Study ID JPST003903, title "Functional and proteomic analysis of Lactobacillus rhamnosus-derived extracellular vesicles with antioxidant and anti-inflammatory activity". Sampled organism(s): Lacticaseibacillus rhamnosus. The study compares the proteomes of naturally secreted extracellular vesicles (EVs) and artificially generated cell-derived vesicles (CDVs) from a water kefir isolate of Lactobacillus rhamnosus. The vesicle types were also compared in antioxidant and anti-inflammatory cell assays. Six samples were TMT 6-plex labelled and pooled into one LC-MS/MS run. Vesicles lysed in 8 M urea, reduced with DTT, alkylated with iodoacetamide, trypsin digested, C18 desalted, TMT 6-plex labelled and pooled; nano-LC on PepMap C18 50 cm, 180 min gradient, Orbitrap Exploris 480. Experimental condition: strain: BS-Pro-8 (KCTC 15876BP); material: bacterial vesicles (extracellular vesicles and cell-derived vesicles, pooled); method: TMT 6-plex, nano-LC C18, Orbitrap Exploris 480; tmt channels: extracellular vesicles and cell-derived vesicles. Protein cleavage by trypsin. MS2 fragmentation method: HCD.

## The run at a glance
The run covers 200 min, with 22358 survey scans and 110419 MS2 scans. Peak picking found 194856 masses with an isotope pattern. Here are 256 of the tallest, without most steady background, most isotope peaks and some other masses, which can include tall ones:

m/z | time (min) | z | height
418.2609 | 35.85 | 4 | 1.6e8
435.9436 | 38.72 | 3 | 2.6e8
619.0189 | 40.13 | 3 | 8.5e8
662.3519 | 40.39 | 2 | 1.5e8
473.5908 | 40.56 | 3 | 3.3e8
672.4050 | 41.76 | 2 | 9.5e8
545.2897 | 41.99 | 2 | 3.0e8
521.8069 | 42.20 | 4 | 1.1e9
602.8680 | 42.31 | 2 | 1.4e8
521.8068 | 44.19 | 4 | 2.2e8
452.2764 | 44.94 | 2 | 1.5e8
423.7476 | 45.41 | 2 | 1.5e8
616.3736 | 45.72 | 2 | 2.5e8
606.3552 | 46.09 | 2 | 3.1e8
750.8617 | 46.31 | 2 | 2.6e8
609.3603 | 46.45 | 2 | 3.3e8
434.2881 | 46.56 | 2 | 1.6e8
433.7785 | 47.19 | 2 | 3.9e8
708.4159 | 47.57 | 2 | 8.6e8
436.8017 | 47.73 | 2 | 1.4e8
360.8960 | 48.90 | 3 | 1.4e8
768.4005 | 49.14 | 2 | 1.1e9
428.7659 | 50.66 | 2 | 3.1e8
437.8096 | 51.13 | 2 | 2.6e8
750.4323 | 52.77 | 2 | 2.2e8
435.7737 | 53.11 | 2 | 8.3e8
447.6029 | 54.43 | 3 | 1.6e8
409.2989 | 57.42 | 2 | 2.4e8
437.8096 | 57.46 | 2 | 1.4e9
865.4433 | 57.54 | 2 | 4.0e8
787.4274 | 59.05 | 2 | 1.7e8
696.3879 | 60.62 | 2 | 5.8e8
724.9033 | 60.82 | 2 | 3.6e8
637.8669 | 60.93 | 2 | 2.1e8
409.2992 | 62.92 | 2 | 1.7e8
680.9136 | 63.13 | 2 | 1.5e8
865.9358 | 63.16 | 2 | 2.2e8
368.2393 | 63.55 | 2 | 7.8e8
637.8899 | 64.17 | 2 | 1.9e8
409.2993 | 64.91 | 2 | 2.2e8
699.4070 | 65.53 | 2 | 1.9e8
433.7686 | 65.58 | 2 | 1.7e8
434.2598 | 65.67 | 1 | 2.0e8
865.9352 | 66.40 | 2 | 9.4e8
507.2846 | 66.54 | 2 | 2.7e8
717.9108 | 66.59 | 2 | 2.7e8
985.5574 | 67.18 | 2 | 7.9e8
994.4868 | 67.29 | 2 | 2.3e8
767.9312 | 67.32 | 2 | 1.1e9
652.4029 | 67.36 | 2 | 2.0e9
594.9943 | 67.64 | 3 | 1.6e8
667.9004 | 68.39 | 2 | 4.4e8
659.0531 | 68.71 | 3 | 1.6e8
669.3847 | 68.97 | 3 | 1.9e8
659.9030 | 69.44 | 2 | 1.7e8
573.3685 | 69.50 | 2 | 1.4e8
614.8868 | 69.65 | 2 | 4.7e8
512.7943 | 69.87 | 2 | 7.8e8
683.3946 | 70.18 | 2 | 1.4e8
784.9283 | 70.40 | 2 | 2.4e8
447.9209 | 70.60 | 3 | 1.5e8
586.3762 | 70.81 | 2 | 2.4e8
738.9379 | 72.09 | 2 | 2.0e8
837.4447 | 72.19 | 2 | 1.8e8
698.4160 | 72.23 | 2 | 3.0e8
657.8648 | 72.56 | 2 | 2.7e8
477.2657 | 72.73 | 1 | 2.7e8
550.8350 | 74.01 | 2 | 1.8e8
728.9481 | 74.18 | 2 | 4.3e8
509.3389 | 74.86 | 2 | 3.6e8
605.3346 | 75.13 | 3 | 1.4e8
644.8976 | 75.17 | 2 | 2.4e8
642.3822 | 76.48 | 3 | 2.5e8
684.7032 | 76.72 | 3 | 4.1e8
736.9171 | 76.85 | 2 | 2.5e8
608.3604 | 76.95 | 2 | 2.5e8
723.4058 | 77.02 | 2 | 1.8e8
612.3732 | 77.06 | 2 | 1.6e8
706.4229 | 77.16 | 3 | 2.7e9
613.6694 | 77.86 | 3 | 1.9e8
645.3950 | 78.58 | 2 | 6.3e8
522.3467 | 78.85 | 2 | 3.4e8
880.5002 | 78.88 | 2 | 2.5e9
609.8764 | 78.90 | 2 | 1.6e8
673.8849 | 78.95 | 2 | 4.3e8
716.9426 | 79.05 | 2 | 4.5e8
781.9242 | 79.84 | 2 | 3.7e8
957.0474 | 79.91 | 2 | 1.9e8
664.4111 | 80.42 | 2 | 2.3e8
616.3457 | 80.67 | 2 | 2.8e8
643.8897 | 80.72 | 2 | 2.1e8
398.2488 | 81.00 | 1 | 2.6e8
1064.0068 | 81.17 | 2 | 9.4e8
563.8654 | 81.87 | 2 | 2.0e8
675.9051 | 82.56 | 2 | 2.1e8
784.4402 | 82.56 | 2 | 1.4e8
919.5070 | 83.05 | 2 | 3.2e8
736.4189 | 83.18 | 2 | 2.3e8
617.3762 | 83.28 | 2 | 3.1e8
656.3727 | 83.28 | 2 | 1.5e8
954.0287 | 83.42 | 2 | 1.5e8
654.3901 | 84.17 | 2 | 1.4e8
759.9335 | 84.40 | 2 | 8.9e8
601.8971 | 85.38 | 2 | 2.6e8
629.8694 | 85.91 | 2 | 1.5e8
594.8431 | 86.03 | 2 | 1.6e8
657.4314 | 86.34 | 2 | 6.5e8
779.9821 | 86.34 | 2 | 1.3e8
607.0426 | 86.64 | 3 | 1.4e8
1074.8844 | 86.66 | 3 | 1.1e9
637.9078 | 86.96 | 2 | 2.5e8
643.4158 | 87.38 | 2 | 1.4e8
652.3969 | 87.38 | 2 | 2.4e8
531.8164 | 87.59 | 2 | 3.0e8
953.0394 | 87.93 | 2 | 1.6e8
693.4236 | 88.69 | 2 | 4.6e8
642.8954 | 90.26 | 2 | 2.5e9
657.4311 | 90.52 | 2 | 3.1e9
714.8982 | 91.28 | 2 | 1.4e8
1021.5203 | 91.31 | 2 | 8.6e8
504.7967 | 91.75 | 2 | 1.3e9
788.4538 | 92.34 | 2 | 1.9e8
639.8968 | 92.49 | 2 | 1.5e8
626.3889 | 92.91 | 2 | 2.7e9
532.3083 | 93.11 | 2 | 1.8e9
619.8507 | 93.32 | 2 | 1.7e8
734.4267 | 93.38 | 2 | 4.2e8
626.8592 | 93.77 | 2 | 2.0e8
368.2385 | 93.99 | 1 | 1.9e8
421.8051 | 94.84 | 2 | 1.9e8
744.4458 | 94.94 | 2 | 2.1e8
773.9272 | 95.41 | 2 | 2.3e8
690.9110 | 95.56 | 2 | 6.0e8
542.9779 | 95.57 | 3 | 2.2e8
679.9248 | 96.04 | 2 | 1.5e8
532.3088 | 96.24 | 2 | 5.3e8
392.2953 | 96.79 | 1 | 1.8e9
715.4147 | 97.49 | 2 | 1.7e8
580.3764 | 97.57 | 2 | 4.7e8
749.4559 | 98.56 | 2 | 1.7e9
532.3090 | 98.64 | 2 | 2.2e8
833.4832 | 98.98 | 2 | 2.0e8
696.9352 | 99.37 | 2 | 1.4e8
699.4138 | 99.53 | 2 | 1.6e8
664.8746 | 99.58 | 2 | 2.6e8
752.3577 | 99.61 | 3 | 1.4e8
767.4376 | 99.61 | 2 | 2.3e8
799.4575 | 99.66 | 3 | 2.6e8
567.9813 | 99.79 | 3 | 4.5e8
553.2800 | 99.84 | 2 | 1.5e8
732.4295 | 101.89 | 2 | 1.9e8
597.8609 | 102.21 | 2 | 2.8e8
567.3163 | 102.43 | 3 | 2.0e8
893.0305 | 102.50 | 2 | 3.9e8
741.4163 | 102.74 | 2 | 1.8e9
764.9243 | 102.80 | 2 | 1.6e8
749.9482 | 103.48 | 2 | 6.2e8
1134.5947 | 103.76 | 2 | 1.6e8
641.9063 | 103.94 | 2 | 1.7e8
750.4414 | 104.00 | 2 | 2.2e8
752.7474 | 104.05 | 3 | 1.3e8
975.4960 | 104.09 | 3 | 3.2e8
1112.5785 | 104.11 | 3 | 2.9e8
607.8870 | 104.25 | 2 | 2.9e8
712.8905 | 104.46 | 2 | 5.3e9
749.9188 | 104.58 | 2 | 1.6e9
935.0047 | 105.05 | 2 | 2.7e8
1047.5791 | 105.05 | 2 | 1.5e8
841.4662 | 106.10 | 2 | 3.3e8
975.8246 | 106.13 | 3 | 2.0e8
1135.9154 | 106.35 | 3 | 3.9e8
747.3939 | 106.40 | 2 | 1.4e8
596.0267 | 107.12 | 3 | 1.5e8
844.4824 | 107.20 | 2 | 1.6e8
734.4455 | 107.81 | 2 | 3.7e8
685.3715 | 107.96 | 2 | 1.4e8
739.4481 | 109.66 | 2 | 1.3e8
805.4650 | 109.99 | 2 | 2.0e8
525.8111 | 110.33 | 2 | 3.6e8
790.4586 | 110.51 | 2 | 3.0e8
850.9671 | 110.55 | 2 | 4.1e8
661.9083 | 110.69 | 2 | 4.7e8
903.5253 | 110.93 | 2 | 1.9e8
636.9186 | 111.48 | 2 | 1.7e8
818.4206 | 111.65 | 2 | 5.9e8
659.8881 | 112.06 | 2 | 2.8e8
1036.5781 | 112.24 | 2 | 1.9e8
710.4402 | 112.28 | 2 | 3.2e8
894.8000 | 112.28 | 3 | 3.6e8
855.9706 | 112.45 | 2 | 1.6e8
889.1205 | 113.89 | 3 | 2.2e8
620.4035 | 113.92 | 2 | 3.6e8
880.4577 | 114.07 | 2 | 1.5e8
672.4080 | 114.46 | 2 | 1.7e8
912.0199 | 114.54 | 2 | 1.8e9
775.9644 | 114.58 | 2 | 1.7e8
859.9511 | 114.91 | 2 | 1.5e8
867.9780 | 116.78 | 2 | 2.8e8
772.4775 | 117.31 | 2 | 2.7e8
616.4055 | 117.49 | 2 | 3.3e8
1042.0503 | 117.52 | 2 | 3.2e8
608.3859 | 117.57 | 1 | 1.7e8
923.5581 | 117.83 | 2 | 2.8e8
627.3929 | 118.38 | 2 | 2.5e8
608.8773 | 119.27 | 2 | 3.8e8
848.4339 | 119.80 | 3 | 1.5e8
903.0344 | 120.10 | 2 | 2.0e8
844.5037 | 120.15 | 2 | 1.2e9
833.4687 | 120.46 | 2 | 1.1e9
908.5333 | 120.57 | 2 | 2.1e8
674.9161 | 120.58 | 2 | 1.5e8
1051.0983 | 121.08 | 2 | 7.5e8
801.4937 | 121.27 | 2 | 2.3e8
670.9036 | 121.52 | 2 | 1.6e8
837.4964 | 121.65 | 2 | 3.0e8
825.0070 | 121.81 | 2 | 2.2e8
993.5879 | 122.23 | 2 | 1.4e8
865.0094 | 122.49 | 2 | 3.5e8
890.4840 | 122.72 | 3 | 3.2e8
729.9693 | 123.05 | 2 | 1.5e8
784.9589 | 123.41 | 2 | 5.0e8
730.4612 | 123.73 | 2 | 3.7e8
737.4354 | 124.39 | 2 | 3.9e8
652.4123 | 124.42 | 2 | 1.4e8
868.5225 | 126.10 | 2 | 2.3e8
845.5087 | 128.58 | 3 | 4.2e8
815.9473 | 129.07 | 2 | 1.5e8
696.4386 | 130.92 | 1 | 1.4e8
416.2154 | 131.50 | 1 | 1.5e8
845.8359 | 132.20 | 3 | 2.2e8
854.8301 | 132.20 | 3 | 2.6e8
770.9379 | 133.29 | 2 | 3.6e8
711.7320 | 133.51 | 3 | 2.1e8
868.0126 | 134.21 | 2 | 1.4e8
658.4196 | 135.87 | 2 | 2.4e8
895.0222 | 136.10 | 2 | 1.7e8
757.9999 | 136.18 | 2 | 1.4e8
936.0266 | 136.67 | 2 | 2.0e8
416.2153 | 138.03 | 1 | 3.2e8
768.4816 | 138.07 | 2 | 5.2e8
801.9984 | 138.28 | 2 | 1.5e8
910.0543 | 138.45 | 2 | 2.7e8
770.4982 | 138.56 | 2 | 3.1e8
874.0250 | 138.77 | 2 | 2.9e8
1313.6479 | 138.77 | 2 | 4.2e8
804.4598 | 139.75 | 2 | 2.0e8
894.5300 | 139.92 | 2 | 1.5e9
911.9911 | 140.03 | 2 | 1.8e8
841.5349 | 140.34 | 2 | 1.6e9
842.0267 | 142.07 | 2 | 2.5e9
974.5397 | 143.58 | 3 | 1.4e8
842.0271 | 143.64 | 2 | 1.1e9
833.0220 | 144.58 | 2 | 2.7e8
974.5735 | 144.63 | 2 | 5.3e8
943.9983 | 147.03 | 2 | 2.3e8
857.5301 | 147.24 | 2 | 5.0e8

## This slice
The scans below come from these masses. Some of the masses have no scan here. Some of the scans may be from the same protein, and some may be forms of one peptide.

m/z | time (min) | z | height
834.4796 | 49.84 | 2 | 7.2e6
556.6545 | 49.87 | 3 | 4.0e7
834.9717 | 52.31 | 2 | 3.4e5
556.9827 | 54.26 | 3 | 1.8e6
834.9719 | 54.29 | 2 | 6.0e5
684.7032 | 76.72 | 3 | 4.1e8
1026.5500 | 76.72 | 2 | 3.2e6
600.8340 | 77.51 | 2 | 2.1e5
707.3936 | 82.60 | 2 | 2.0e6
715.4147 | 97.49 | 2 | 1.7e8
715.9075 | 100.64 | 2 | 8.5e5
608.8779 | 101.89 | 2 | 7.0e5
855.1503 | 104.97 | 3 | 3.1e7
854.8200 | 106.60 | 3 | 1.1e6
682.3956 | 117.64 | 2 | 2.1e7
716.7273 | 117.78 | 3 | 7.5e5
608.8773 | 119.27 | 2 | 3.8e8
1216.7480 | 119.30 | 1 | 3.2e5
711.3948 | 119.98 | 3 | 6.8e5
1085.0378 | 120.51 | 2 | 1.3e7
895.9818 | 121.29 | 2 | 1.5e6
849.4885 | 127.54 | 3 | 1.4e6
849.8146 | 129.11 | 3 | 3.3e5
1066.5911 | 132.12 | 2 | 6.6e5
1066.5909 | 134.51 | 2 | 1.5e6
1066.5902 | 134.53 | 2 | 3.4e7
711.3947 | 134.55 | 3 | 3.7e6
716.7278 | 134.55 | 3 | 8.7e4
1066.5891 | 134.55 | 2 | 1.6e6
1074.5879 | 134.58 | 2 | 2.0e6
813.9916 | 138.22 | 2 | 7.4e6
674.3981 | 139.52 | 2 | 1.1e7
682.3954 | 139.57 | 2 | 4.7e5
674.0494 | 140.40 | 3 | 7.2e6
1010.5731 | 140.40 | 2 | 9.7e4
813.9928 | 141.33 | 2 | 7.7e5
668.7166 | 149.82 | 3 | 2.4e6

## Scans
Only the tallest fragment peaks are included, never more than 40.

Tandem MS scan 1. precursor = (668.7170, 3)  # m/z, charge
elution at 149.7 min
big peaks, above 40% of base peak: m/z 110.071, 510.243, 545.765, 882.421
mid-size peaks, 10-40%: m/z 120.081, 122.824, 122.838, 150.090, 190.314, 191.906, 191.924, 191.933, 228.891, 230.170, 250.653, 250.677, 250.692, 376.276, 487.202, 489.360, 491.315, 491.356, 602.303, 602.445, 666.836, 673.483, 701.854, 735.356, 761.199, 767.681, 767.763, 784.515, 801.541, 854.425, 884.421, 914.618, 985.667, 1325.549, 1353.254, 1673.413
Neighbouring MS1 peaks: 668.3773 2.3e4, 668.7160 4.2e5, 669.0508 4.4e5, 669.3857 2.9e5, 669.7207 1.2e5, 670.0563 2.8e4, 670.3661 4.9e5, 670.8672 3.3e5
Proposed peptide: [TMT6plex]-MGSETFHALQALLK[TMT6plex] (0.99)
Fragment annotation:
110.07  immonium H
120.08  immonium F
230.17  whole tag
376.28  y1
489.36  y2
510.24  b7++
545.77  b8++
602.30  b9++
602.45  y3
673.48  y4
701.85  b11++
735.36  b5
784.52  y5-NH3
801.54  y5
854.43  a6
882.42  b6
914.62  y6
985.67  y7

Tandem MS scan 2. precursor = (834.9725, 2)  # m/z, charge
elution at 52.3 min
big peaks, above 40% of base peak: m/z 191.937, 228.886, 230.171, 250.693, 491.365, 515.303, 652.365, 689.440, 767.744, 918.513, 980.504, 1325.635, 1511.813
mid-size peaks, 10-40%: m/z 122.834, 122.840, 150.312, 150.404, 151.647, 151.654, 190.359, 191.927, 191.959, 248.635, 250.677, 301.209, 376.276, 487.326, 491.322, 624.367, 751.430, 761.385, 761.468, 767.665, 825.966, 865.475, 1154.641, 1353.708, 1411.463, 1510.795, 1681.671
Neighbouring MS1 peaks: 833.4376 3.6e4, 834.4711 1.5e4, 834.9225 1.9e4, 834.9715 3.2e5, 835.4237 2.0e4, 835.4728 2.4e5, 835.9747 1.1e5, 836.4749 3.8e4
Proposed peptide: [TMT6plex]-AVDHVNN[Deamidated]EIAK[TMT6plex] (0.99)
Fragment annotation:
230.17  whole tag
301.21  b1
376.28  y1
515.30  b3
624.37  a4
652.37  b4
689.44  y4
751.43  b5
825.97  parent-H2O++
865.48  b6
918.51  y6
980.50  b7
1154.64  y8

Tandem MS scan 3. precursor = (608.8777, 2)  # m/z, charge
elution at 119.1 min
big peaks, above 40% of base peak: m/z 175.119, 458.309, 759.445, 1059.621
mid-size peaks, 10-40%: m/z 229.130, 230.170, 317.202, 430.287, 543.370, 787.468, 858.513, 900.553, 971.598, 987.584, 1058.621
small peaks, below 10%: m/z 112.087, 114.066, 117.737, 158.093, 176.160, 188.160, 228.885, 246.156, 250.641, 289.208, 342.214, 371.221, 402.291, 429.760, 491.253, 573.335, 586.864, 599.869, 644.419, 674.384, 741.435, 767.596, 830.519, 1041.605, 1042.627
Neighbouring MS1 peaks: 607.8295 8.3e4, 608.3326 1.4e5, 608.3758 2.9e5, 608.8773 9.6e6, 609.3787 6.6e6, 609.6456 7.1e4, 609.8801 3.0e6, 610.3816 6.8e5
Proposed peptide: [TMT6plex]-SIITDVLAR (0.99)
Fragment annotation:
112.09  immonium R-NH3
158.09  y1-NH3
175.12  y1
229.13  y2-NH3
230.17  whole tag
246.16  y2
289.21  a1
317.20  b1
342.21  y3-NH3
402.29  a2
430.29  b2
458.31  y4
543.37  b3
573.34  y5
599.87  parent-H2O++
644.42  b4
674.38  y6
741.44  b5-H2O
759.45  b5
787.47  y7
830.52  a6
858.51  b6
900.55  y8
971.60  b7
1042.63  b8

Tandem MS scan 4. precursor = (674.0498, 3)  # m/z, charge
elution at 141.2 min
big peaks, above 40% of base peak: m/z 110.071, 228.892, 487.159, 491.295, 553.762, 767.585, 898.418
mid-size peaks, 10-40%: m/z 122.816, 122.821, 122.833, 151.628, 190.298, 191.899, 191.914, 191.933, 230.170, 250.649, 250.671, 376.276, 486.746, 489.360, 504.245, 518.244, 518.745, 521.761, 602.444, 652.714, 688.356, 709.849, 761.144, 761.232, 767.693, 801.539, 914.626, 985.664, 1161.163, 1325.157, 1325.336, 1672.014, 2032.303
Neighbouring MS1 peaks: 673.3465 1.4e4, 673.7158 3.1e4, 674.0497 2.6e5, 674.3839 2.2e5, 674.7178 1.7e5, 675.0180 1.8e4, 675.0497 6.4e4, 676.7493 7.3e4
Compared with scan 1, this peptide measures about 16.00 Da heavier. The peaks in common include scan 1's y1, y2, y3, y5, y6 and y7. Shifted by that mass, divided by the ion's charge: that scan's b6 to 898.42, b7++ to 518.24, b8++ to 553.76, b11++ to 709.85.
Proposed peptide: [TMT6plex]-M[Oxidation]GSETFHALQALLK[TMT6plex] (0.99)
Fragment annotation:
110.07  immonium H
230.17  whole tag
376.28  y1
489.36  y2
518.24  b7++
518.75  b7++ isotope
553.76  b8++
602.44  y3
652.71  parent-CH4SO+++
709.85  b11++
801.54  y5
898.42  b6
914.63  y6
985.66  y7

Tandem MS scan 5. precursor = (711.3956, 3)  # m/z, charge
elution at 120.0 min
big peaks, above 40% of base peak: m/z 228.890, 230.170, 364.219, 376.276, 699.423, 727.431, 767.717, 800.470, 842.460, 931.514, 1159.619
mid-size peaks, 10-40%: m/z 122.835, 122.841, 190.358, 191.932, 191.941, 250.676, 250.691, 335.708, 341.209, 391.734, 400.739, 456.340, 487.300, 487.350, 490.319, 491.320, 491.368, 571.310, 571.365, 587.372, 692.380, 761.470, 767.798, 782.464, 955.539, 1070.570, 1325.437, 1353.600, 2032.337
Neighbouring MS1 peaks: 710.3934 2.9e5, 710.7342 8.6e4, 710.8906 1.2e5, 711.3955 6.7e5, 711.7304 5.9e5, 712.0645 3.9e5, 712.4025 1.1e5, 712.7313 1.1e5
Proposed peptide: [TMT6plex]-LIDQTMIDLDGTPNK[TMT6plex] (0.99)
Fragment annotation:
230.17  whole tag
335.71  y4-H2O++
364.22  y5-H2O++
376.28  y1
456.34  b2
490.32  y2
571.37  b3
587.37  y3
699.42  b4
727.43  y5-H2O
782.46  b5-H2O
800.47  b5
842.46  y6-H2O
931.51  b6
955.54  y7-H2O
1070.57  y8-H2O
1159.62  b8

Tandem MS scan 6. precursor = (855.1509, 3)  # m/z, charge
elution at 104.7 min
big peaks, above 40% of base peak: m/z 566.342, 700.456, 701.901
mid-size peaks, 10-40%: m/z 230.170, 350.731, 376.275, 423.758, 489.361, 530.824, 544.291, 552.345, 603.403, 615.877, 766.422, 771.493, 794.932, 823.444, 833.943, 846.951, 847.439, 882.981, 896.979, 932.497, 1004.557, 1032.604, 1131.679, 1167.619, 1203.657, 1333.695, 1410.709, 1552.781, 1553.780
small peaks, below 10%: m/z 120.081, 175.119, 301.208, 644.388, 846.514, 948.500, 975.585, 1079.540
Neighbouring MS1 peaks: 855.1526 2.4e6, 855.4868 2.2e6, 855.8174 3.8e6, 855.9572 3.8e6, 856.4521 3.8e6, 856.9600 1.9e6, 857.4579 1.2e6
Proposed peptide: [TMT6plex]-SK[TMT6plex]GDITAVGDEGGFAPNLK[TMT6plex] (0.99)
Fragment annotation:
120.08  immonium F
230.17  whole tag
350.73  y4++
376.28  y1
423.76  b4++
489.36  y2
530.82  b6++
566.34  b7++
603.40  y3
615.88  b8++
644.39  b9++
700.46  y4
701.90  b10++
766.42  b11++
771.49  y5
794.93  b12++
823.44  b13++
846.51  b4
896.98  b14++
932.50  b15++
975.59  y7
1032.60  y8
1131.68  b7
1333.70  y11
Probable second peptide in the scan: [TMT6plex]-ANEYGIAMVTTGVR (2+, m/z 855.96): y1 175.12, b3 544.29, b7 948.50, y10 1004.56, b8 1079.54, y11 1167.62, y13 1410.71

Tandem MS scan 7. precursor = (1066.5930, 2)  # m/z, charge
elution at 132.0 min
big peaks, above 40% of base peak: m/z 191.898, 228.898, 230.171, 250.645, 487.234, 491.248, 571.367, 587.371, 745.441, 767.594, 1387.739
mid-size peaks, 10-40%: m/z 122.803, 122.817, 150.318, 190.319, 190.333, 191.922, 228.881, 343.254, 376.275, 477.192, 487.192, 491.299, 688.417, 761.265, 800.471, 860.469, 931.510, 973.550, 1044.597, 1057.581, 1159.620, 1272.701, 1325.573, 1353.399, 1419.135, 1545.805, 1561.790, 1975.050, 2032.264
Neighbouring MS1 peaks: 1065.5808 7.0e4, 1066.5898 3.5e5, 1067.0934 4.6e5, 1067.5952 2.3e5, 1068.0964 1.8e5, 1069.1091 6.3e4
The same neutral mass as scan 5, at another charge, but 12 min later. Recurring here: that scan's b3, b5, b6, b8, y1 and y3.
Proposed peptide: [TMT6plex]-LIDQTMIDLDGTPNK[TMT6plex] (0.99)
Fragment annotation:
230.17  whole tag
343.25  b1
376.28  y1
571.37  b3
587.37  y3
688.42  y4
745.44  y5
800.47  b5
860.47  y6
931.51  b6
973.55  y7
1044.60  b7
1057.58  parent-H2O++
1159.62  b8
1272.70  b9
1387.74  b10
1545.81  b12
1561.79  y12

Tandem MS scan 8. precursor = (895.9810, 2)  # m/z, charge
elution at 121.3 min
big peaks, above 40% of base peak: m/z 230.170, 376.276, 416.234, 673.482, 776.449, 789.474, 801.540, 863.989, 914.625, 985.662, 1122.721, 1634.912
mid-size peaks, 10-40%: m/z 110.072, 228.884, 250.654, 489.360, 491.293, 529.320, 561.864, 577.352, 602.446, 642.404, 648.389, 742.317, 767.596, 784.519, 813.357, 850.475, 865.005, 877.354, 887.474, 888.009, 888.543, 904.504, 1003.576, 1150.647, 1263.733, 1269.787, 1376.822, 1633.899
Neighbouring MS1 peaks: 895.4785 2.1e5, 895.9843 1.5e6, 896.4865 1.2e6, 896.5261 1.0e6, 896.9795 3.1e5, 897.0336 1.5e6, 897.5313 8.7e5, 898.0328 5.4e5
Against scan 4, the neutral mass is about 229.18 Da lighter. Recurring here: that scan's y1, y2, y3, y5, y6 and y7.
Proposed peptide: M[Oxidation]GSETFHALQALLK[TMT6plex] (0.90)
Fragment annotation:
110.07  immonium H
230.17  whole tag
376.28  y1
489.36  y2
561.86  y8++
602.45  y3
673.48  y4
742.32  b7-CH4SO
784.52  y5-NH3
801.54  y5
813.36  b8-CH4SO
863.99  parent-CH4SO++
877.35  b8
887.47  parent-NH3++
914.63  y6
985.66  y7
1122.72  y8
1269.79  y9

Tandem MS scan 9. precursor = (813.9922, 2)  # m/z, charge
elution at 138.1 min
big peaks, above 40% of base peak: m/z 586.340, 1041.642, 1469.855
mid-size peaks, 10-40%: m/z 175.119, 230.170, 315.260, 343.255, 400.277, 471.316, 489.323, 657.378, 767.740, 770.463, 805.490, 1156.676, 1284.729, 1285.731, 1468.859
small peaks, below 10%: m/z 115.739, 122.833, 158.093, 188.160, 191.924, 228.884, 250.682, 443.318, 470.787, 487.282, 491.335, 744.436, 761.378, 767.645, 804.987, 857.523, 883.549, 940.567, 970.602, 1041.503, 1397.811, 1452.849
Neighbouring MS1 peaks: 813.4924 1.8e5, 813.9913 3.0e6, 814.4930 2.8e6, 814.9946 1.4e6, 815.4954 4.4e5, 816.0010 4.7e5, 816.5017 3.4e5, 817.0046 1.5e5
Proposed peptide: [TMT6plex]-LGAN[Deamidated]AILGVSLAAAR (0.99)
Fragment annotation:
158.09  y1-NH3
175.12  y1
230.17  whole tag
315.26  a1
343.26  b1
400.28  b2
443.32  a3
471.32  b3
586.34  b4
657.38  b5
744.44  y8
770.46  b6
804.99  parent-H2O++
857.52  y9
883.55  b7
940.57  b8
970.60  y10
1041.64  y11
1156.68  y12
1284.73  y14
1285.73  y14 isotope
1452.85  b14

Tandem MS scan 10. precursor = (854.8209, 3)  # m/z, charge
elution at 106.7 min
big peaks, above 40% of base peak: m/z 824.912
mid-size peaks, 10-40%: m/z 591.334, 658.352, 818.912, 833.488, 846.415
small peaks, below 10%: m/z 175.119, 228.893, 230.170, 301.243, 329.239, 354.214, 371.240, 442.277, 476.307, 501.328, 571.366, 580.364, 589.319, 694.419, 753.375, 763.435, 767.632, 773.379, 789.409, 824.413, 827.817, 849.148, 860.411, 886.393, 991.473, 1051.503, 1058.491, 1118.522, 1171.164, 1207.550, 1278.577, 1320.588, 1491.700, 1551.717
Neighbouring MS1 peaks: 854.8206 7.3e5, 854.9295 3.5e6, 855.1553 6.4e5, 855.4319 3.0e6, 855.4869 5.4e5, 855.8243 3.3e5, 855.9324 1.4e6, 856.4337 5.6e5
Proposed peptide: [TMT6plex]-LIDQTM[Oxidation]IDLDGTPNK[TMT6plex]GK[TMT6plex] (0.90)
Fragment annotation:
230.17  whole tag
501.33  y5++
571.37  b3
580.36  y7++
694.42  y9++
833.49  parent-CH4SO+++
849.15  parent-NH3+++

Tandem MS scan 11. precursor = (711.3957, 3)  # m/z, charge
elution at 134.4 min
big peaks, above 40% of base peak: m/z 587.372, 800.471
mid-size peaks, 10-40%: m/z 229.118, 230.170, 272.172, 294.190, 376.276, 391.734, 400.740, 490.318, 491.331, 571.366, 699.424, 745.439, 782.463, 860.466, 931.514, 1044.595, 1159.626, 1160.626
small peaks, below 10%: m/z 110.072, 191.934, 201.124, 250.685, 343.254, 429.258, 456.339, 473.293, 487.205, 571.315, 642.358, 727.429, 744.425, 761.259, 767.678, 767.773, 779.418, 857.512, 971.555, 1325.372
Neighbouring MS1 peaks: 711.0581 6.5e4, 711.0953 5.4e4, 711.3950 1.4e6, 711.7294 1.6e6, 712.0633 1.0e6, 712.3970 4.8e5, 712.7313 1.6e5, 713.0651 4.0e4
Same precursor as scan 5, but 14 min later. Shared peaks include scan 5's b3, b4, b5, b6, b8, y1, y2 and y3.
Proposed peptide: [TMT6plex]-LIDQTMIDLDGTPNK[TMT6plex] (0.99)
Fragment annotation:
201.12  int(ID-CO)
229.12  int(ID)
230.17  whole tag
294.19  y3++
343.25  b1
376.28  y1
456.34  b2
473.29  y2-NH3
490.32  y2
571.37  b3
587.37  y3
699.42  b4
727.43  y5-H2O
745.44  y5
782.46  b5-H2O
800.47  b5
860.47  y6
931.51  b6
1044.60  b7
1159.63  b8
1160.63  b8 isotope

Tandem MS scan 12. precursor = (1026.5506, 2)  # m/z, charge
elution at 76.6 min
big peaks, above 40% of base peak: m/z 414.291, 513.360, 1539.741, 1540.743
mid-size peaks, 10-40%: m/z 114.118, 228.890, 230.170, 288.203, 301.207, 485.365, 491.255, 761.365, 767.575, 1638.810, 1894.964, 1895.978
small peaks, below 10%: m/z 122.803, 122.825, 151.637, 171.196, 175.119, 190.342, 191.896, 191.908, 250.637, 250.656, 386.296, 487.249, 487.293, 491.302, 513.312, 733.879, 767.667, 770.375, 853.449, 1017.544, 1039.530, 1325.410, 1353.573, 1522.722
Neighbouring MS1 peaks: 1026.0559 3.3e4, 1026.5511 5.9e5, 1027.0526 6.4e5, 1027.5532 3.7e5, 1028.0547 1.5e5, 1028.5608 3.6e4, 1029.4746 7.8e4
Proposed peptide: [TMT6plex]-ALVPSGASTGEHEAVELR (0.90)
Fragment annotation:
175.12  y1
230.17  whole tag
288.20  y2
301.21  b1
386.30  a2
414.29  b2
485.37  a3
513.36  b3
761.37  y15-H2O++
770.38  y15++
853.45  y7
1017.54  parent-H2O++
1522.72  y15-NH3
1539.74  y15
1540.74  y15 isotope
1638.81  y16

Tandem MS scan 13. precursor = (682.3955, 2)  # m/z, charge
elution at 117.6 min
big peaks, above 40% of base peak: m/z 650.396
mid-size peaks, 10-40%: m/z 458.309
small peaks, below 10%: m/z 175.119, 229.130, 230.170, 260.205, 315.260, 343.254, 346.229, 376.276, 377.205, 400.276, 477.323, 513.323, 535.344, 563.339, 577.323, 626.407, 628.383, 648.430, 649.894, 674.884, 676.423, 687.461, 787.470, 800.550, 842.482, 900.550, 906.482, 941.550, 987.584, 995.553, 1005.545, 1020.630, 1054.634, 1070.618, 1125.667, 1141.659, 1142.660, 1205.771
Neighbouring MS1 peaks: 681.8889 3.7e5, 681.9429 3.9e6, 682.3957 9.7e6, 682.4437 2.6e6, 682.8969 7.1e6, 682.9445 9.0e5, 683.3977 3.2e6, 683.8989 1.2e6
Against scan 3, this peptide measures about 147.04 Da heavier. Recurring here: scan 3's y1, y4, y7 and y8. Shifted by that mass: scan 3's b2 to 577.32 (b3 here), b5 to 906.48 (b6 here), b6 to 1005.55 (b7 here).
Proposed peptide: [TMT6plex]-M[Oxidation]SIITDVLAR (0.99)
Fragment annotation:
175.12  y1
229.13  y2-NH3
230.17  whole tag
377.21  b1
458.31  y4
513.32  b3-CH4SO
577.32  b3
626.41  b4-CH4SO
650.40  parent-CH4SO++
787.47  y7
842.48  b6-CH4SO
900.55  y8
906.48  b6
941.55  b7-CH4SO
987.58  y9
1005.55  b7
1054.63  b8-CH4SO
1125.67  b9-CH4SO
Probable second peptide in the scan: [TMT6plex]-LGYIPITK[TMT6plex] (2+, m/z 681.94): y1 376.28, b2 400.28, y2 477.32, b3 563.34, b4 676.42, y4 687.46, y5 800.55, y7 1020.63

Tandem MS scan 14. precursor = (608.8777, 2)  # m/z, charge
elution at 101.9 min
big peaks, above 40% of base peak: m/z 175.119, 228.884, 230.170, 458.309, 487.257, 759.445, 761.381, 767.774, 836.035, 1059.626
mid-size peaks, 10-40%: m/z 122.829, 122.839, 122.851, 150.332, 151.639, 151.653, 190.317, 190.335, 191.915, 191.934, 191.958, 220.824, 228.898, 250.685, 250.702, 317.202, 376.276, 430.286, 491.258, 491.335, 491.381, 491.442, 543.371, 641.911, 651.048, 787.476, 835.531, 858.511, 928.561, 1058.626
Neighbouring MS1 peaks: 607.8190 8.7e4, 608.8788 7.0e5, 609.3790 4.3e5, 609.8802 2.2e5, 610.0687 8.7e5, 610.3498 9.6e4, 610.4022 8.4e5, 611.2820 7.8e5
The same precursor as scan 3, but 17 min earlier. Shared peaks include scan 3's b1, b2, b3, b5, b6, y1, y4 and y7.
Proposed peptide: [TMT6plex]-SIITDVLAR (0.99)
Fragment annotation:
175.12  y1
230.17  whole tag
317.20  b1
430.29  b2
458.31  y4
543.37  b3
759.45  b5
787.48  y7
858.51  b6

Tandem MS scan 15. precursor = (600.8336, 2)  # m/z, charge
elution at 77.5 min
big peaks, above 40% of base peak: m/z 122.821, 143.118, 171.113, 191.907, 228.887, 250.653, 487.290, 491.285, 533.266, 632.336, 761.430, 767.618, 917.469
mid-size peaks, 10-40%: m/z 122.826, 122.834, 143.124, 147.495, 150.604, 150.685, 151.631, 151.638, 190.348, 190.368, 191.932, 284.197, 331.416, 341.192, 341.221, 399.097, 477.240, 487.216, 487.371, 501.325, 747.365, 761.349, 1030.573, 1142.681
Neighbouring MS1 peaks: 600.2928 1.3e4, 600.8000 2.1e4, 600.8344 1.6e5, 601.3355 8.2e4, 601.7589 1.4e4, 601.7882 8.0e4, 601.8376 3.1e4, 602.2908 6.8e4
Proposed peptide: AVIGLDVTEQR (0.99)
Fragment annotation:
143.12  a2
171.11  b2
284.20  b3
341.22  b4
533.27  y4
632.34  y5
747.37  y6
917.47  y8

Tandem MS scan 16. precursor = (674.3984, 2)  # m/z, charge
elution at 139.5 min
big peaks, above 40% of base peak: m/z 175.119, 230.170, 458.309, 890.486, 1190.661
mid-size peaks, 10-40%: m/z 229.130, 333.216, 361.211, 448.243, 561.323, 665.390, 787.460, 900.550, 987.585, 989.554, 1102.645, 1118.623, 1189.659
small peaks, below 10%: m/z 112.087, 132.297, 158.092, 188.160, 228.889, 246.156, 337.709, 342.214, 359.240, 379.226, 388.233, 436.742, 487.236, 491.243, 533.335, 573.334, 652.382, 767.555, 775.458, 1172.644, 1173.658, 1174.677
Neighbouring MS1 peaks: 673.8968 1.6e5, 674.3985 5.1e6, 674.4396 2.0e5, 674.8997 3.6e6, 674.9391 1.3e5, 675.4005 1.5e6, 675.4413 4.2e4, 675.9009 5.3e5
Compared with scan 13, the neutral mass is about 15.99 Da lighter. The peaks in common include scan 13's y1, y4, y7, y8 and y9. Shifted by that mass: scan 13's b1 to 361.21, b3 to 561.32, b6 to 890.49, b7 to 989.55.
Proposed peptide: [TMT6plex]-MSIITDVLAR (0.99)
Fragment annotation:
112.09  immonium R-NH3
158.09  y1-NH3
175.12  y1
229.13  y2-NH3
230.17  whole tag
246.16  y2
333.22  a1
342.21  y3-NH3
359.24  y3
361.21  b1
448.24  b2
458.31  y4
533.34  a3
561.32  b3
573.33  y5
665.39  parent-H2O++
775.46  b5
787.46  y7
890.49  b6
900.55  y8
987.59  y9
989.55  b7
1102.65  b8

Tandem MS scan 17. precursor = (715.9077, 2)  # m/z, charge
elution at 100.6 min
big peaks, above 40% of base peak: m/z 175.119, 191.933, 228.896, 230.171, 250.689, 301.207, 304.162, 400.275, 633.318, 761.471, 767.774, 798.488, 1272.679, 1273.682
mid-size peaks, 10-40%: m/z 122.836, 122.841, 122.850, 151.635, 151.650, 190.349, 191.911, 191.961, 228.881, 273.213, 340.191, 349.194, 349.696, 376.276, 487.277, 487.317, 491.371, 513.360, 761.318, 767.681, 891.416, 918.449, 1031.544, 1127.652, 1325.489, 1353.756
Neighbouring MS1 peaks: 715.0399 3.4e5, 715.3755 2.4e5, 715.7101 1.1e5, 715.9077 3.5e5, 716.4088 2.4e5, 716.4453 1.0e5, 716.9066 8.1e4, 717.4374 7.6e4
Proposed peptide: [TMT6plex]-AVIGLDVTEQ[Deamidated]R (0.99)
Fragment annotation:
175.12  y1
230.17  whole tag
273.21  a1
301.21  b1
304.16  y2
400.28  b2
513.36  b3
633.32  y5
798.49  b6
918.45  y8
1031.54  y9
1127.65  b9

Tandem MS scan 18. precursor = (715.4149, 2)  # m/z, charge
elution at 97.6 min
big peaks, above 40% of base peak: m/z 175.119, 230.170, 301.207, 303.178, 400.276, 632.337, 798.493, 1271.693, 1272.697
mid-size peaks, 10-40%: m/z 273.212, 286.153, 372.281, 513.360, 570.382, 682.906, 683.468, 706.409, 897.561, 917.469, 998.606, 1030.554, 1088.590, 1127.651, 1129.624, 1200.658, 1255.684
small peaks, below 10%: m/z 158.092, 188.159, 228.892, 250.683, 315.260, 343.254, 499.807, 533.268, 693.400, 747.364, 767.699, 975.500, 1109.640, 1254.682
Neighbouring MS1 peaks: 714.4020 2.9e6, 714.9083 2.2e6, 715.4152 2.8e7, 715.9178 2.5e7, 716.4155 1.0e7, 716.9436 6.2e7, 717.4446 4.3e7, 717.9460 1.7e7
Against scan 15, the neutral mass is about 229.16 Da heavier. Recurring here: scan 15's y4, y5, y6 and y8. Shifted by that mass: scan 15's b2 to 400.28, b3 to 513.36, b4 to 570.38.
Proposed peptide: [TMT6plex]-AVIGLDVTEQR (0.99)
Fragment annotation:
158.09  y1-NH3
175.12  y1
230.17  whole tag
273.21  a1
286.15  y2-NH3
301.21  b1
303.18  y2
372.28  a2
400.28  b2
513.36  b3
533.27  y4
570.38  b4
632.34  y5
683.47  b5
706.41  parent-H2O++
747.36  y6
798.49  b6
897.56  b7
917.47  y8
998.61  b8
1030.55  y9
1109.64  b9-H2O
1127.65  b9
1129.62  y10

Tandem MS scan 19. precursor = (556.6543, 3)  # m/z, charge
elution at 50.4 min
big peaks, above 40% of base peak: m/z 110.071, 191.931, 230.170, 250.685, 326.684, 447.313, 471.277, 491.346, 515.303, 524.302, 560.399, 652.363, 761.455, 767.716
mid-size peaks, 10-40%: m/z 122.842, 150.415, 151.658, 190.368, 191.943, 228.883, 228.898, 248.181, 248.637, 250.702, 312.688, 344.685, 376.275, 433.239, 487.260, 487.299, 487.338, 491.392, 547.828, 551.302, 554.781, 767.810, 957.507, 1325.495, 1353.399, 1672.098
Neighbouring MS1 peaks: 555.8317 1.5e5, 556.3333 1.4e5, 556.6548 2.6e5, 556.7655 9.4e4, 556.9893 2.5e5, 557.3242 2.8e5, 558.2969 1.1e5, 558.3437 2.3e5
Compared with scan 2, the neutral mass is about 0.99 Da lighter. The peaks in common include scan 2's b3, b4 and y1.
Proposed peptide: [TMT6plex]-AVDHVNNEIAK[TMT6plex] (0.99)
Fragment annotation:
110.07  immonium H
230.17  whole tag
326.68  b4++
376.28  y1
433.24  b6++
447.31  y2
515.30  b3
554.78  b8++
560.40  y3
652.36  b4

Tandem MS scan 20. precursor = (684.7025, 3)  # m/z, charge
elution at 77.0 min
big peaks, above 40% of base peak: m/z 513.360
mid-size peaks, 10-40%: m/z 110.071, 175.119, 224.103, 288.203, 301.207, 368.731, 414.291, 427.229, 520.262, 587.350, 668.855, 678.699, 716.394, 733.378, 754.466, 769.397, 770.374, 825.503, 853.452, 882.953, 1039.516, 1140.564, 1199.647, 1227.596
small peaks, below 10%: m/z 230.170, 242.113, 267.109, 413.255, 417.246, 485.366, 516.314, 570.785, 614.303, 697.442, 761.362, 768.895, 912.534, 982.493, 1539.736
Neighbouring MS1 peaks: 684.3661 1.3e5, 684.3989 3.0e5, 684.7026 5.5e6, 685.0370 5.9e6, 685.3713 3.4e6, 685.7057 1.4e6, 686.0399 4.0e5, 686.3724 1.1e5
Same neutral mass as scan 12, in a different charge state and at about the same time. Shared peaks include that scan's b1, b2, b3, y1, y2, y7, y15 and y15++.
Proposed peptide: [TMT6plex]-ALVPSGASTGEHEAVELR (0.99)
Fragment annotation:
110.07  immonium H
175.12  y1
224.10  int(PSG-H2O)
230.17  whole tag
242.11  int(PSG)
267.11  int(EH)
288.20  y2
301.21  b1
414.29  b2
417.25  y3
427.23  y7++
485.37  a3
513.36  b3
516.31  y4
520.26  y9++
570.79  y10++
587.35  y5
614.30  y11++
668.86  b12++
678.70  parent-H2O+++
697.44  b5
716.39  y6
733.38  b13++
754.47  b6
761.36  y15-H2O++
768.90  b14++
769.40  b14++ isotope
770.37  y15++
825.50  b7
853.45  y7
882.95  b16++
912.53  b8
982.49  y8
1039.52  y9
1140.56  y10
1199.65  b11
1227.60  y11
1539.74  y15

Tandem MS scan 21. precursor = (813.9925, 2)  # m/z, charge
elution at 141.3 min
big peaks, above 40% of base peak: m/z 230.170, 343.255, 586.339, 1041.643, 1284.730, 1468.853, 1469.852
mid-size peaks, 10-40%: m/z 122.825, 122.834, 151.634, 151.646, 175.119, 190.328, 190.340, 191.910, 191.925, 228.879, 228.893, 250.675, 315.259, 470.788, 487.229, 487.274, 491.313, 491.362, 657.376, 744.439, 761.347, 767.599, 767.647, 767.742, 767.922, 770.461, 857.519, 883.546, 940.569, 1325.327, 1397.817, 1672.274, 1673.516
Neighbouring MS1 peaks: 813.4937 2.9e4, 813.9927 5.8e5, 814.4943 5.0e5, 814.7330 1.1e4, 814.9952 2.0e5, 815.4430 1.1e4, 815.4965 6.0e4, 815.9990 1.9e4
The same precursor as scan 9, but 3 min later. The peaks in common include that scan's b6, b7, b8, y1, y8, y9, y11 and y14.
Proposed peptide: [TMT6plex]-LGAN[Deamidated]AILGVSLAAAR (0.98)
Fragment annotation:
175.12  y1
230.17  whole tag
315.26  a1
343.26  b1
586.34  b4
657.38  b5
744.44  y8
770.46  b6
857.52  y9
883.55  b7
940.57  b8
1041.64  y11
1284.73  y14

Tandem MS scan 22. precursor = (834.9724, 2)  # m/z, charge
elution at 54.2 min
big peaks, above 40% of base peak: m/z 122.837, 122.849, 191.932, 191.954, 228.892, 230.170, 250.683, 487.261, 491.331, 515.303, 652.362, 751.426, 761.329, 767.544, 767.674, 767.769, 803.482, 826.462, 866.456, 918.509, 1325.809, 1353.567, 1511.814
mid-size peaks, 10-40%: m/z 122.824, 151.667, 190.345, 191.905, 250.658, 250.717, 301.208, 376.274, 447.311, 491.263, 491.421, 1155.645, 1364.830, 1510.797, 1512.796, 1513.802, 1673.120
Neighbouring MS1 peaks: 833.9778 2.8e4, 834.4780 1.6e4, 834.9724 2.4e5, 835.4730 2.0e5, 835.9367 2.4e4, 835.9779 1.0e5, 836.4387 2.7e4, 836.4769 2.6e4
Same precursor as scan 2, but 2 min later. A modification may sit on another residue here, which would move the fragments between the two sites. The peaks in common include that scan's b1, b3, b4, b5, y1 and y6.
Proposed peptide: [TMT6plex]-AVDHVN[Deamidated]NEIAK[TMT6plex] (0.99)
Fragment annotation:
230.17  whole tag
301.21  b1
376.27  y1
447.31  y2
515.30  b3
652.36  b4
751.43  b5
803.48  y5
826.46  parent-NH3++
866.46  b6
918.51  y6

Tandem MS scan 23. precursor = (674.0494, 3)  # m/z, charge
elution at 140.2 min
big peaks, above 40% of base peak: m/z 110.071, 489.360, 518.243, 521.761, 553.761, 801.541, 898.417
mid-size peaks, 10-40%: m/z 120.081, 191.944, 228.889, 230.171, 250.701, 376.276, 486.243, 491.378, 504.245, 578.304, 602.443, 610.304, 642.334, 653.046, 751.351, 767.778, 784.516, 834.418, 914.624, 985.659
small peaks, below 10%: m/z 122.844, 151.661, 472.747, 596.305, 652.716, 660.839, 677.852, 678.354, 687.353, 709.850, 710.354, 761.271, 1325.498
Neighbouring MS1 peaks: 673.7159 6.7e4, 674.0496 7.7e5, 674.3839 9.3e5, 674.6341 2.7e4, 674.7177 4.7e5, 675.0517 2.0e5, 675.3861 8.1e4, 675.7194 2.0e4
The same precursor as scan 4. The peaks in common include that scan's b8++, b11++, y1, y2, y3, y5, y6 and y7.
Proposed peptide: [TMT6plex]-M[Oxidation]GSETFHALQALLK[TMT6plex] (0.99)
Fragment annotation:
110.07  immonium H
120.08  immonium F
230.17  whole tag
376.28  y1
489.36  y2
518.24  b7++
553.76  b8++
602.44  y3
610.30  b9++
652.72  parent-CH4SO+++
653.05  parent-CH4SO+++ isotope
687.35  b5-CH4SO
709.85  b11++
710.35  b11++ isotope
751.35  b5
784.52  y5-NH3
801.54  y5
834.42  b6-CH4SO
898.42  b6
914.62  y6
985.66  y7

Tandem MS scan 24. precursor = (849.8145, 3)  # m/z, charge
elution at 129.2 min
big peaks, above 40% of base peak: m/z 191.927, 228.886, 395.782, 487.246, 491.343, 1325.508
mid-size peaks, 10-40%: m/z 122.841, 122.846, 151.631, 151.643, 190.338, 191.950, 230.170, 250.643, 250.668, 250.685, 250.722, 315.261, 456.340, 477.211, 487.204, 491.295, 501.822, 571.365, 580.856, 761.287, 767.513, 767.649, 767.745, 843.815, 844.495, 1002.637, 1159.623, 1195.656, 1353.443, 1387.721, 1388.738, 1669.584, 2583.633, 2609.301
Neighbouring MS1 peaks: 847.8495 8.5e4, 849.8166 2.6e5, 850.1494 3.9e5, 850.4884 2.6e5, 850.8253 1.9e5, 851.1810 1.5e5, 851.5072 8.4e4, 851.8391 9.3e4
Proposed peptide: not identified

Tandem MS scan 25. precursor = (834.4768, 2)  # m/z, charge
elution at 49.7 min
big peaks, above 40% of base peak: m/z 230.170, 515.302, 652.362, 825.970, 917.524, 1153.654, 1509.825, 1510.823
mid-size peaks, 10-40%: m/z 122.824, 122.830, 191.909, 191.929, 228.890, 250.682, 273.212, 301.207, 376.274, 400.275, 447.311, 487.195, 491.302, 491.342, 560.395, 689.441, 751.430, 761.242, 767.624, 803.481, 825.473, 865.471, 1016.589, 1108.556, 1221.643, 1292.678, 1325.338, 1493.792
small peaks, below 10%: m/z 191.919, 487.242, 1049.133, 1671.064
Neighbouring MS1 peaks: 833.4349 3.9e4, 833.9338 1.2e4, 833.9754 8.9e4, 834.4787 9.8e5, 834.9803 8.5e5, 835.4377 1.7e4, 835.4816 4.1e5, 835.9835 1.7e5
Same neutral mass as scan 19, in a different charge state. The peaks in common include scan 19's b3, b4, y1, y2 and y3.
Proposed peptide: [TMT6plex]-AVDHVNNEIAK[TMT6plex] (0.99)
Fragment annotation:
230.17  whole tag
273.21  a1
301.21  b1
376.27  y1
400.28  b2
447.31  y2
515.30  b3
560.40  y3
652.36  b4
689.44  y4
751.43  b5
803.48  y5
825.47  parent-H2O++
825.97  parent-NH3++
865.47  b6
917.52  y6
1016.59  y7
1108.56  b8
1153.65  y8
1221.64  b9
1292.68  b10

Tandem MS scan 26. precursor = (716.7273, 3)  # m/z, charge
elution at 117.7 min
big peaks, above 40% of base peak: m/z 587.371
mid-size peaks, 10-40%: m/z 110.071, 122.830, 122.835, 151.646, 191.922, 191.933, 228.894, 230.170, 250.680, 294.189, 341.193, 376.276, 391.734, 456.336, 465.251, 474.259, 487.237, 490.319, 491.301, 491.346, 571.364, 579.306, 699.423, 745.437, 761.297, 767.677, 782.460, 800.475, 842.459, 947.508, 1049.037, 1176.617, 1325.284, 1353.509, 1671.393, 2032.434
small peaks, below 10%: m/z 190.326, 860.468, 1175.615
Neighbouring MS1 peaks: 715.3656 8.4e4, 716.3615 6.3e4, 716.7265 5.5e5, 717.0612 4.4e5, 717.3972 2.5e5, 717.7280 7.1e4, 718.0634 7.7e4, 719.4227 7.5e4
Compared with scan 7, this peptide measures about 15.99 Da heavier. Shared peaks include scan 7's b3, b5, y1, y3, y5 and y6. Shifted by that mass: that scan's b6 to 947.51, b8 to 1175.62.
Proposed peptide: [TMT6plex]-LIDQTM[Oxidation]IDLDGTPNK[TMT6plex] (0.99)
Fragment annotation:
230.17  whole tag
294.19  y3++
376.28  y1
456.34  b2
490.32  y2
571.36  b3
587.37  y3
699.42  b4
745.44  y5
782.46  b5-H2O
800.48  b5
842.46  y6-H2O
860.47  y6
947.51  b6
1175.62  b8
1176.62  b8 isotope

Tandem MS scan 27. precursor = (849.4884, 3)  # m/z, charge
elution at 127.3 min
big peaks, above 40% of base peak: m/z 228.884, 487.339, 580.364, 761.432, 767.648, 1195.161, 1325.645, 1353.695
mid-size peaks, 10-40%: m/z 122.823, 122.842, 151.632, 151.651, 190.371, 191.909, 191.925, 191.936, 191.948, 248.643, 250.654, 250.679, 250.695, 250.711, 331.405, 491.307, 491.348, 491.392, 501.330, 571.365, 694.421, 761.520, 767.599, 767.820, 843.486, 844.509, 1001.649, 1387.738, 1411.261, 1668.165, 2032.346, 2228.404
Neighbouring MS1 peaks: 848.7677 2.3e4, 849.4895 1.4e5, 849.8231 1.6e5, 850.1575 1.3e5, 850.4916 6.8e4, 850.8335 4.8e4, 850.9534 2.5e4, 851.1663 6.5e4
Relative to scan 10, the neutral mass is about 16.00 Da lighter. The peaks in common include that scan's b3, y5++, y7++ and y9++.
Proposed peptide: [TMT6plex]-LIDQTMIDLDGTPNK[TMT6plex]GK[TMT6plex] (0.90)
Fragment annotation:
501.33  y5++
571.37  b3
580.36  y7++
694.42  y9++
843.49  parent-H2O+++
1001.65  y5
1387.74  b10

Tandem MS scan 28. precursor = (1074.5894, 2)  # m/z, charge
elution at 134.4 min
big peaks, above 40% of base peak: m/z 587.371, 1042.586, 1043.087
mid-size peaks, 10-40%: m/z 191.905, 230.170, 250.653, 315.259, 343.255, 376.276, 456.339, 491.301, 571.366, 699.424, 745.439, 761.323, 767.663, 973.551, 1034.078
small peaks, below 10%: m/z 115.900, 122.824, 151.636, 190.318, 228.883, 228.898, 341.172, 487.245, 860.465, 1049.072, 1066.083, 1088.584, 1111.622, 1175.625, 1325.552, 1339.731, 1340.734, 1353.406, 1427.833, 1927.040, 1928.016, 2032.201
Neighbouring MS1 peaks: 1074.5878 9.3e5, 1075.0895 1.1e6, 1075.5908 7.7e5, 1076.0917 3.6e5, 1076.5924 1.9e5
Same neutral mass as scan 26, at another charge, but 17 min later. Shared peaks include scan 26's b2, b3, b4, b8, y1, y3, y5 and y6.
Proposed peptide: [TMT6plex]-LIDQTM[Oxidation]IDLDGTPNK[TMT6plex] (0.99)
Fragment annotation:
230.17  whole tag
315.26  a1
343.26  b1
376.28  y1
456.34  b2
571.37  b3
587.37  y3
699.42  b4
745.44  y5
860.47  y6
973.55  y7
1042.59  b7-H2O
1088.58  y8
1111.62  b8-CH4SO
1175.63  b8
1339.73  b10-CH4SO
1340.73  b10-CH4SO isotope

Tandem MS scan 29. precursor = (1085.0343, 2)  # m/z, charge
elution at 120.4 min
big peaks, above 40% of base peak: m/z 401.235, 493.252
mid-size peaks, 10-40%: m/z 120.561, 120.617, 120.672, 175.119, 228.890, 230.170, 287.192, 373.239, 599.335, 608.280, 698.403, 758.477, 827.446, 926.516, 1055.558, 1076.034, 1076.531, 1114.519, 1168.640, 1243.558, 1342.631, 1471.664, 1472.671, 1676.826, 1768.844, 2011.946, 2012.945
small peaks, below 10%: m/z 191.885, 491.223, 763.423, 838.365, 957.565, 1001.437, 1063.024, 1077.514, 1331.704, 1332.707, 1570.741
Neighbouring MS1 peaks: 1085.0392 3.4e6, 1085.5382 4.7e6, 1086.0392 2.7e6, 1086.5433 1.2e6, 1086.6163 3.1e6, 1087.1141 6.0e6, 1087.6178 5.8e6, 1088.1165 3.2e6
Proposed peptide: [TMT6plex]-GNPTVEVELYTEDGGFGR (0.99)
Fragment annotation:
175.12  y1
230.17  whole tag
287.19  b1
373.24  a2
401.24  b2
493.25  y5
599.34  b4
608.28  y6
698.40  b5
827.45  b6
838.37  y8
926.52  b7
1001.44  y9
1055.56  b8
1076.03  parent-H2O++
1076.53  parent-NH3++
1114.52  y10
1168.64  b9
1243.56  y11
1331.70  b10
1332.71  b10 isotope
1342.63  y12
1471.66  y13
1472.67  y13 isotope
1570.74  y14
1676.83  b13
1768.84  y16

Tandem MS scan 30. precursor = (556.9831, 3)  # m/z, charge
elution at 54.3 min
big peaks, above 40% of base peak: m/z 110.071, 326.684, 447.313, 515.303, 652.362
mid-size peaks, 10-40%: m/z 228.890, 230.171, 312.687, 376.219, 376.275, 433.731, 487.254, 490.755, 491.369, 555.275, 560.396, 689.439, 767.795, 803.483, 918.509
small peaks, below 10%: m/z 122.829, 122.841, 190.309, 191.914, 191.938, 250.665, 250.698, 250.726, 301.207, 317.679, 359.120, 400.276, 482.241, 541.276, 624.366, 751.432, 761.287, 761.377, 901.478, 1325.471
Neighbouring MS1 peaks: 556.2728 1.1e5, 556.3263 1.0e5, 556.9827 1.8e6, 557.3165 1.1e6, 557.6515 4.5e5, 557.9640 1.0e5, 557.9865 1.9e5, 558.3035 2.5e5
Same neutral mass as scan 22, in a different charge state and at about the same time. The peaks in common include scan 22's b1, b3, b4, b5, y1, y2, y5 and y6.
Proposed peptide: [TMT6plex]-AVDHVN[Deamidated]NEIAK[TMT6plex] (0.98)
Fragment annotation:
110.07  immonium H
230.17  whole tag
301.21  b1
317.68  b4-H2O++
326.68  b4++
359.12  int(N[Deamidated]NE)
376.22  b5++
376.28  y1
400.28  b2
433.73  b6++
447.31  y2
482.24  b7-NH3++
490.76  b7++
515.30  b3
555.28  b8++
560.40  y3
624.37  a4
652.36  b4
689.44  y4
751.43  b5
803.48  y5
901.48  y6-NH3
918.51  y6

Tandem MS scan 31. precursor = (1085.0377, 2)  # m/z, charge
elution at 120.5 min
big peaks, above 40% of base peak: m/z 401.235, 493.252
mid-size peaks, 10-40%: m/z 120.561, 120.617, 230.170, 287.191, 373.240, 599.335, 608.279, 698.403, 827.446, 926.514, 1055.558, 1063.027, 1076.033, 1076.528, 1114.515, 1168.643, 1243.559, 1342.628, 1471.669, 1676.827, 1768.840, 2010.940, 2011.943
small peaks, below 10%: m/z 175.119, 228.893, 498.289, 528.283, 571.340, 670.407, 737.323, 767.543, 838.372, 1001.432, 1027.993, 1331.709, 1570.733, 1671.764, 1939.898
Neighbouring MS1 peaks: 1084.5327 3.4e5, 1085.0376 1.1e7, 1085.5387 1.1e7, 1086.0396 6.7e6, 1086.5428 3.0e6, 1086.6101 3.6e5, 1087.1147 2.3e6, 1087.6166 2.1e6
The same precursor as scan 29 and at about the same time. Recurring here: scan 29's y8, y9, y10, y11, y12, y13, y14 and y16.
Proposed peptide: [TMT6plex]-GNPTVEVELYTEDGGFGR (0.99)
Fragment annotation:
175.12  y1
230.17  whole tag
287.19  b1
373.24  a2
401.24  b2
493.25  y5
498.29  b3
571.34  a4
599.34  b4
608.28  y6
670.41  a5
698.40  b5
737.32  y7
827.45  b6
838.37  y8
926.51  b7
1001.43  y9
1055.56  b8
1076.03  parent-H2O++
1076.53  parent-NH3++
1114.52  y10
1168.64  b9
1243.56  y11
1331.71  b10
1342.63  y12
1471.67  y13
1570.73  y14
1676.83  b13
1768.84  y16

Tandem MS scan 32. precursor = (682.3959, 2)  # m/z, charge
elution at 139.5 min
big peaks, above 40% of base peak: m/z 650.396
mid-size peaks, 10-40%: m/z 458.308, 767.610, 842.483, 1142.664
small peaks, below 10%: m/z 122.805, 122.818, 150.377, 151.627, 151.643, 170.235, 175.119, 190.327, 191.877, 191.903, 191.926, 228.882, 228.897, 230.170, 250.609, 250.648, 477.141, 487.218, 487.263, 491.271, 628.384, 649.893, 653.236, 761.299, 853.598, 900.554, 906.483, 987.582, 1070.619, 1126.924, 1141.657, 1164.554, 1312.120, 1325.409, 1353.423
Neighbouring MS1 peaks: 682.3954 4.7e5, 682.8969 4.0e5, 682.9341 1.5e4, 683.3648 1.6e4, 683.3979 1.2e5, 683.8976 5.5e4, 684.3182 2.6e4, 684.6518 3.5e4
Same precursor as scan 13, but 22 min later. Shared peaks include scan 13's b6, y1, y4, y8 and y9.
Proposed peptide: [TMT6plex]-M[Oxidation]SIITDVLAR (0.90)
Fragment annotation:
175.12  y1
230.17  whole tag
458.31  y4
650.40  parent-CH4SO++
842.48  b6-CH4SO
900.55  y8
906.48  b6
987.58  y9

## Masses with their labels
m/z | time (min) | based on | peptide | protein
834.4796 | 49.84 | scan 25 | [TMT6plex]-AVDHVNNEIAK[TMT6plex] | eno
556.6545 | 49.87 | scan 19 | [TMT6plex]-AVDHVNNEIAK[TMT6plex] | eno
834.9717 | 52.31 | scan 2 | [TMT6plex]-AVDHVNN[Deamidated]EIAK[TMT6plex] | eno
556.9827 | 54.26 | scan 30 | [TMT6plex]-AVDHVN[Deamidated]NEIAK[TMT6plex] | eno
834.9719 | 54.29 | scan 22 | [TMT6plex]-AVDHVN[Deamidated]NEIAK[TMT6plex] | eno
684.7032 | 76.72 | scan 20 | [TMT6plex]-ALVPSGASTGEHEAVELR | eno
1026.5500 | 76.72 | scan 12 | [TMT6plex]-ALVPSGASTGEHEAVELR | eno
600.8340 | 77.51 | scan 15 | AVIGLDVTEQR | eno
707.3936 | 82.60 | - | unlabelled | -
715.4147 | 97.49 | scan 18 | [TMT6plex]-AVIGLDVTEQR | eno
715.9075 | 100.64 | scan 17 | [TMT6plex]-AVIGLDVTEQ[Deamidated]R | eno
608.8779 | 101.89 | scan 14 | [TMT6plex]-SIITDVLAR | eno
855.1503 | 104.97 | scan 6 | [TMT6plex]-SK[TMT6plex]GDITAVGDEGGFAPNLK[TMT6plex] | eno
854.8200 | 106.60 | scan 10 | [TMT6plex]-LIDQTM[Oxidation]IDLDGTPNK[TMT6plex]GK[TMT6plex] | eno
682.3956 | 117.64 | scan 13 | [TMT6plex]-M[Oxidation]SIITDVLAR | eno
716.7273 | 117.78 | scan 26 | [TMT6plex]-LIDQTM[Oxidation]IDLDGTPNK[TMT6plex] | eno
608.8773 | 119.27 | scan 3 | [TMT6plex]-SIITDVLAR | eno
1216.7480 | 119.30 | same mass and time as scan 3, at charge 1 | [TMT6plex]-SIITDVLAR | eno
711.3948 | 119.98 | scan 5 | [TMT6plex]-LIDQTMIDLDGTPNK[TMT6plex] | eno
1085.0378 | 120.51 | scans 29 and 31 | [TMT6plex]-GNPTVEVELYTEDGGFGR | eno
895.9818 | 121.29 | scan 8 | M[Oxidation]GSETFHALQALLK[TMT6plex] | eno
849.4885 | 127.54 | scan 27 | [TMT6plex]-LIDQTMIDLDGTPNK[TMT6plex]GK[TMT6plex] | eno
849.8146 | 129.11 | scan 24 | unlabelled | -
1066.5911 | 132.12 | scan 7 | [TMT6plex]-LIDQTMIDLDGTPNK[TMT6plex] | eno
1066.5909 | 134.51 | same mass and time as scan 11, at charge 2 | [TMT6plex]-LIDQTMIDLDGTPNK[TMT6plex] | eno
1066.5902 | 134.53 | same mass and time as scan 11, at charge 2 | [TMT6plex]-LIDQTMIDLDGTPNK[TMT6plex] | eno
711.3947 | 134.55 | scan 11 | [TMT6plex]-LIDQTMIDLDGTPNK[TMT6plex] | eno
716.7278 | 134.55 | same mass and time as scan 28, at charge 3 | [TMT6plex]-LIDQTM[Oxidation]IDLDGTPNK[TMT6plex] | eno
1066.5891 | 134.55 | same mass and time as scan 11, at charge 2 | [TMT6plex]-LIDQTMIDLDGTPNK[TMT6plex] | eno
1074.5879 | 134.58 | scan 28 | [TMT6plex]-LIDQTM[Oxidation]IDLDGTPNK[TMT6plex] | eno
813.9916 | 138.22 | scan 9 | [TMT6plex]-LGAN[Deamidated]AILGVSLAAAR | eno
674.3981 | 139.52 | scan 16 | [TMT6plex]-MSIITDVLAR | eno
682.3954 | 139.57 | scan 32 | [TMT6plex]-M[Oxidation]SIITDVLAR | eno
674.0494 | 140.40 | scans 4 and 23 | [TMT6plex]-M[Oxidation]GSETFHALQALLK[TMT6plex] | eno
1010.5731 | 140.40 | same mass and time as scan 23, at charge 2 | [TMT6plex]-M[Oxidation]GSETFHALQALLK[TMT6plex] | eno
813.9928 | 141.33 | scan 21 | [TMT6plex]-LGAN[Deamidated]AILGVSLAAAR | eno
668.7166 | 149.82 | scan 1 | [TMT6plex]-MGSETFHALQALLK[TMT6plex] | eno

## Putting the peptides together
- Scans 1, 2, 3, 4, 5, 6, 7, 8, 9, 10, 11, 12, 13, 14, 15, 16, 17, 18, 19, 20, 21, 22, 23, 25, 26, 27, 28, 29, 30, 31 and 32: 11 peptides of Enolase (eno, A0A171JAF8). These scans cover residues 1-10, 17-52, 67-120 and 181-213 of its 434 residues.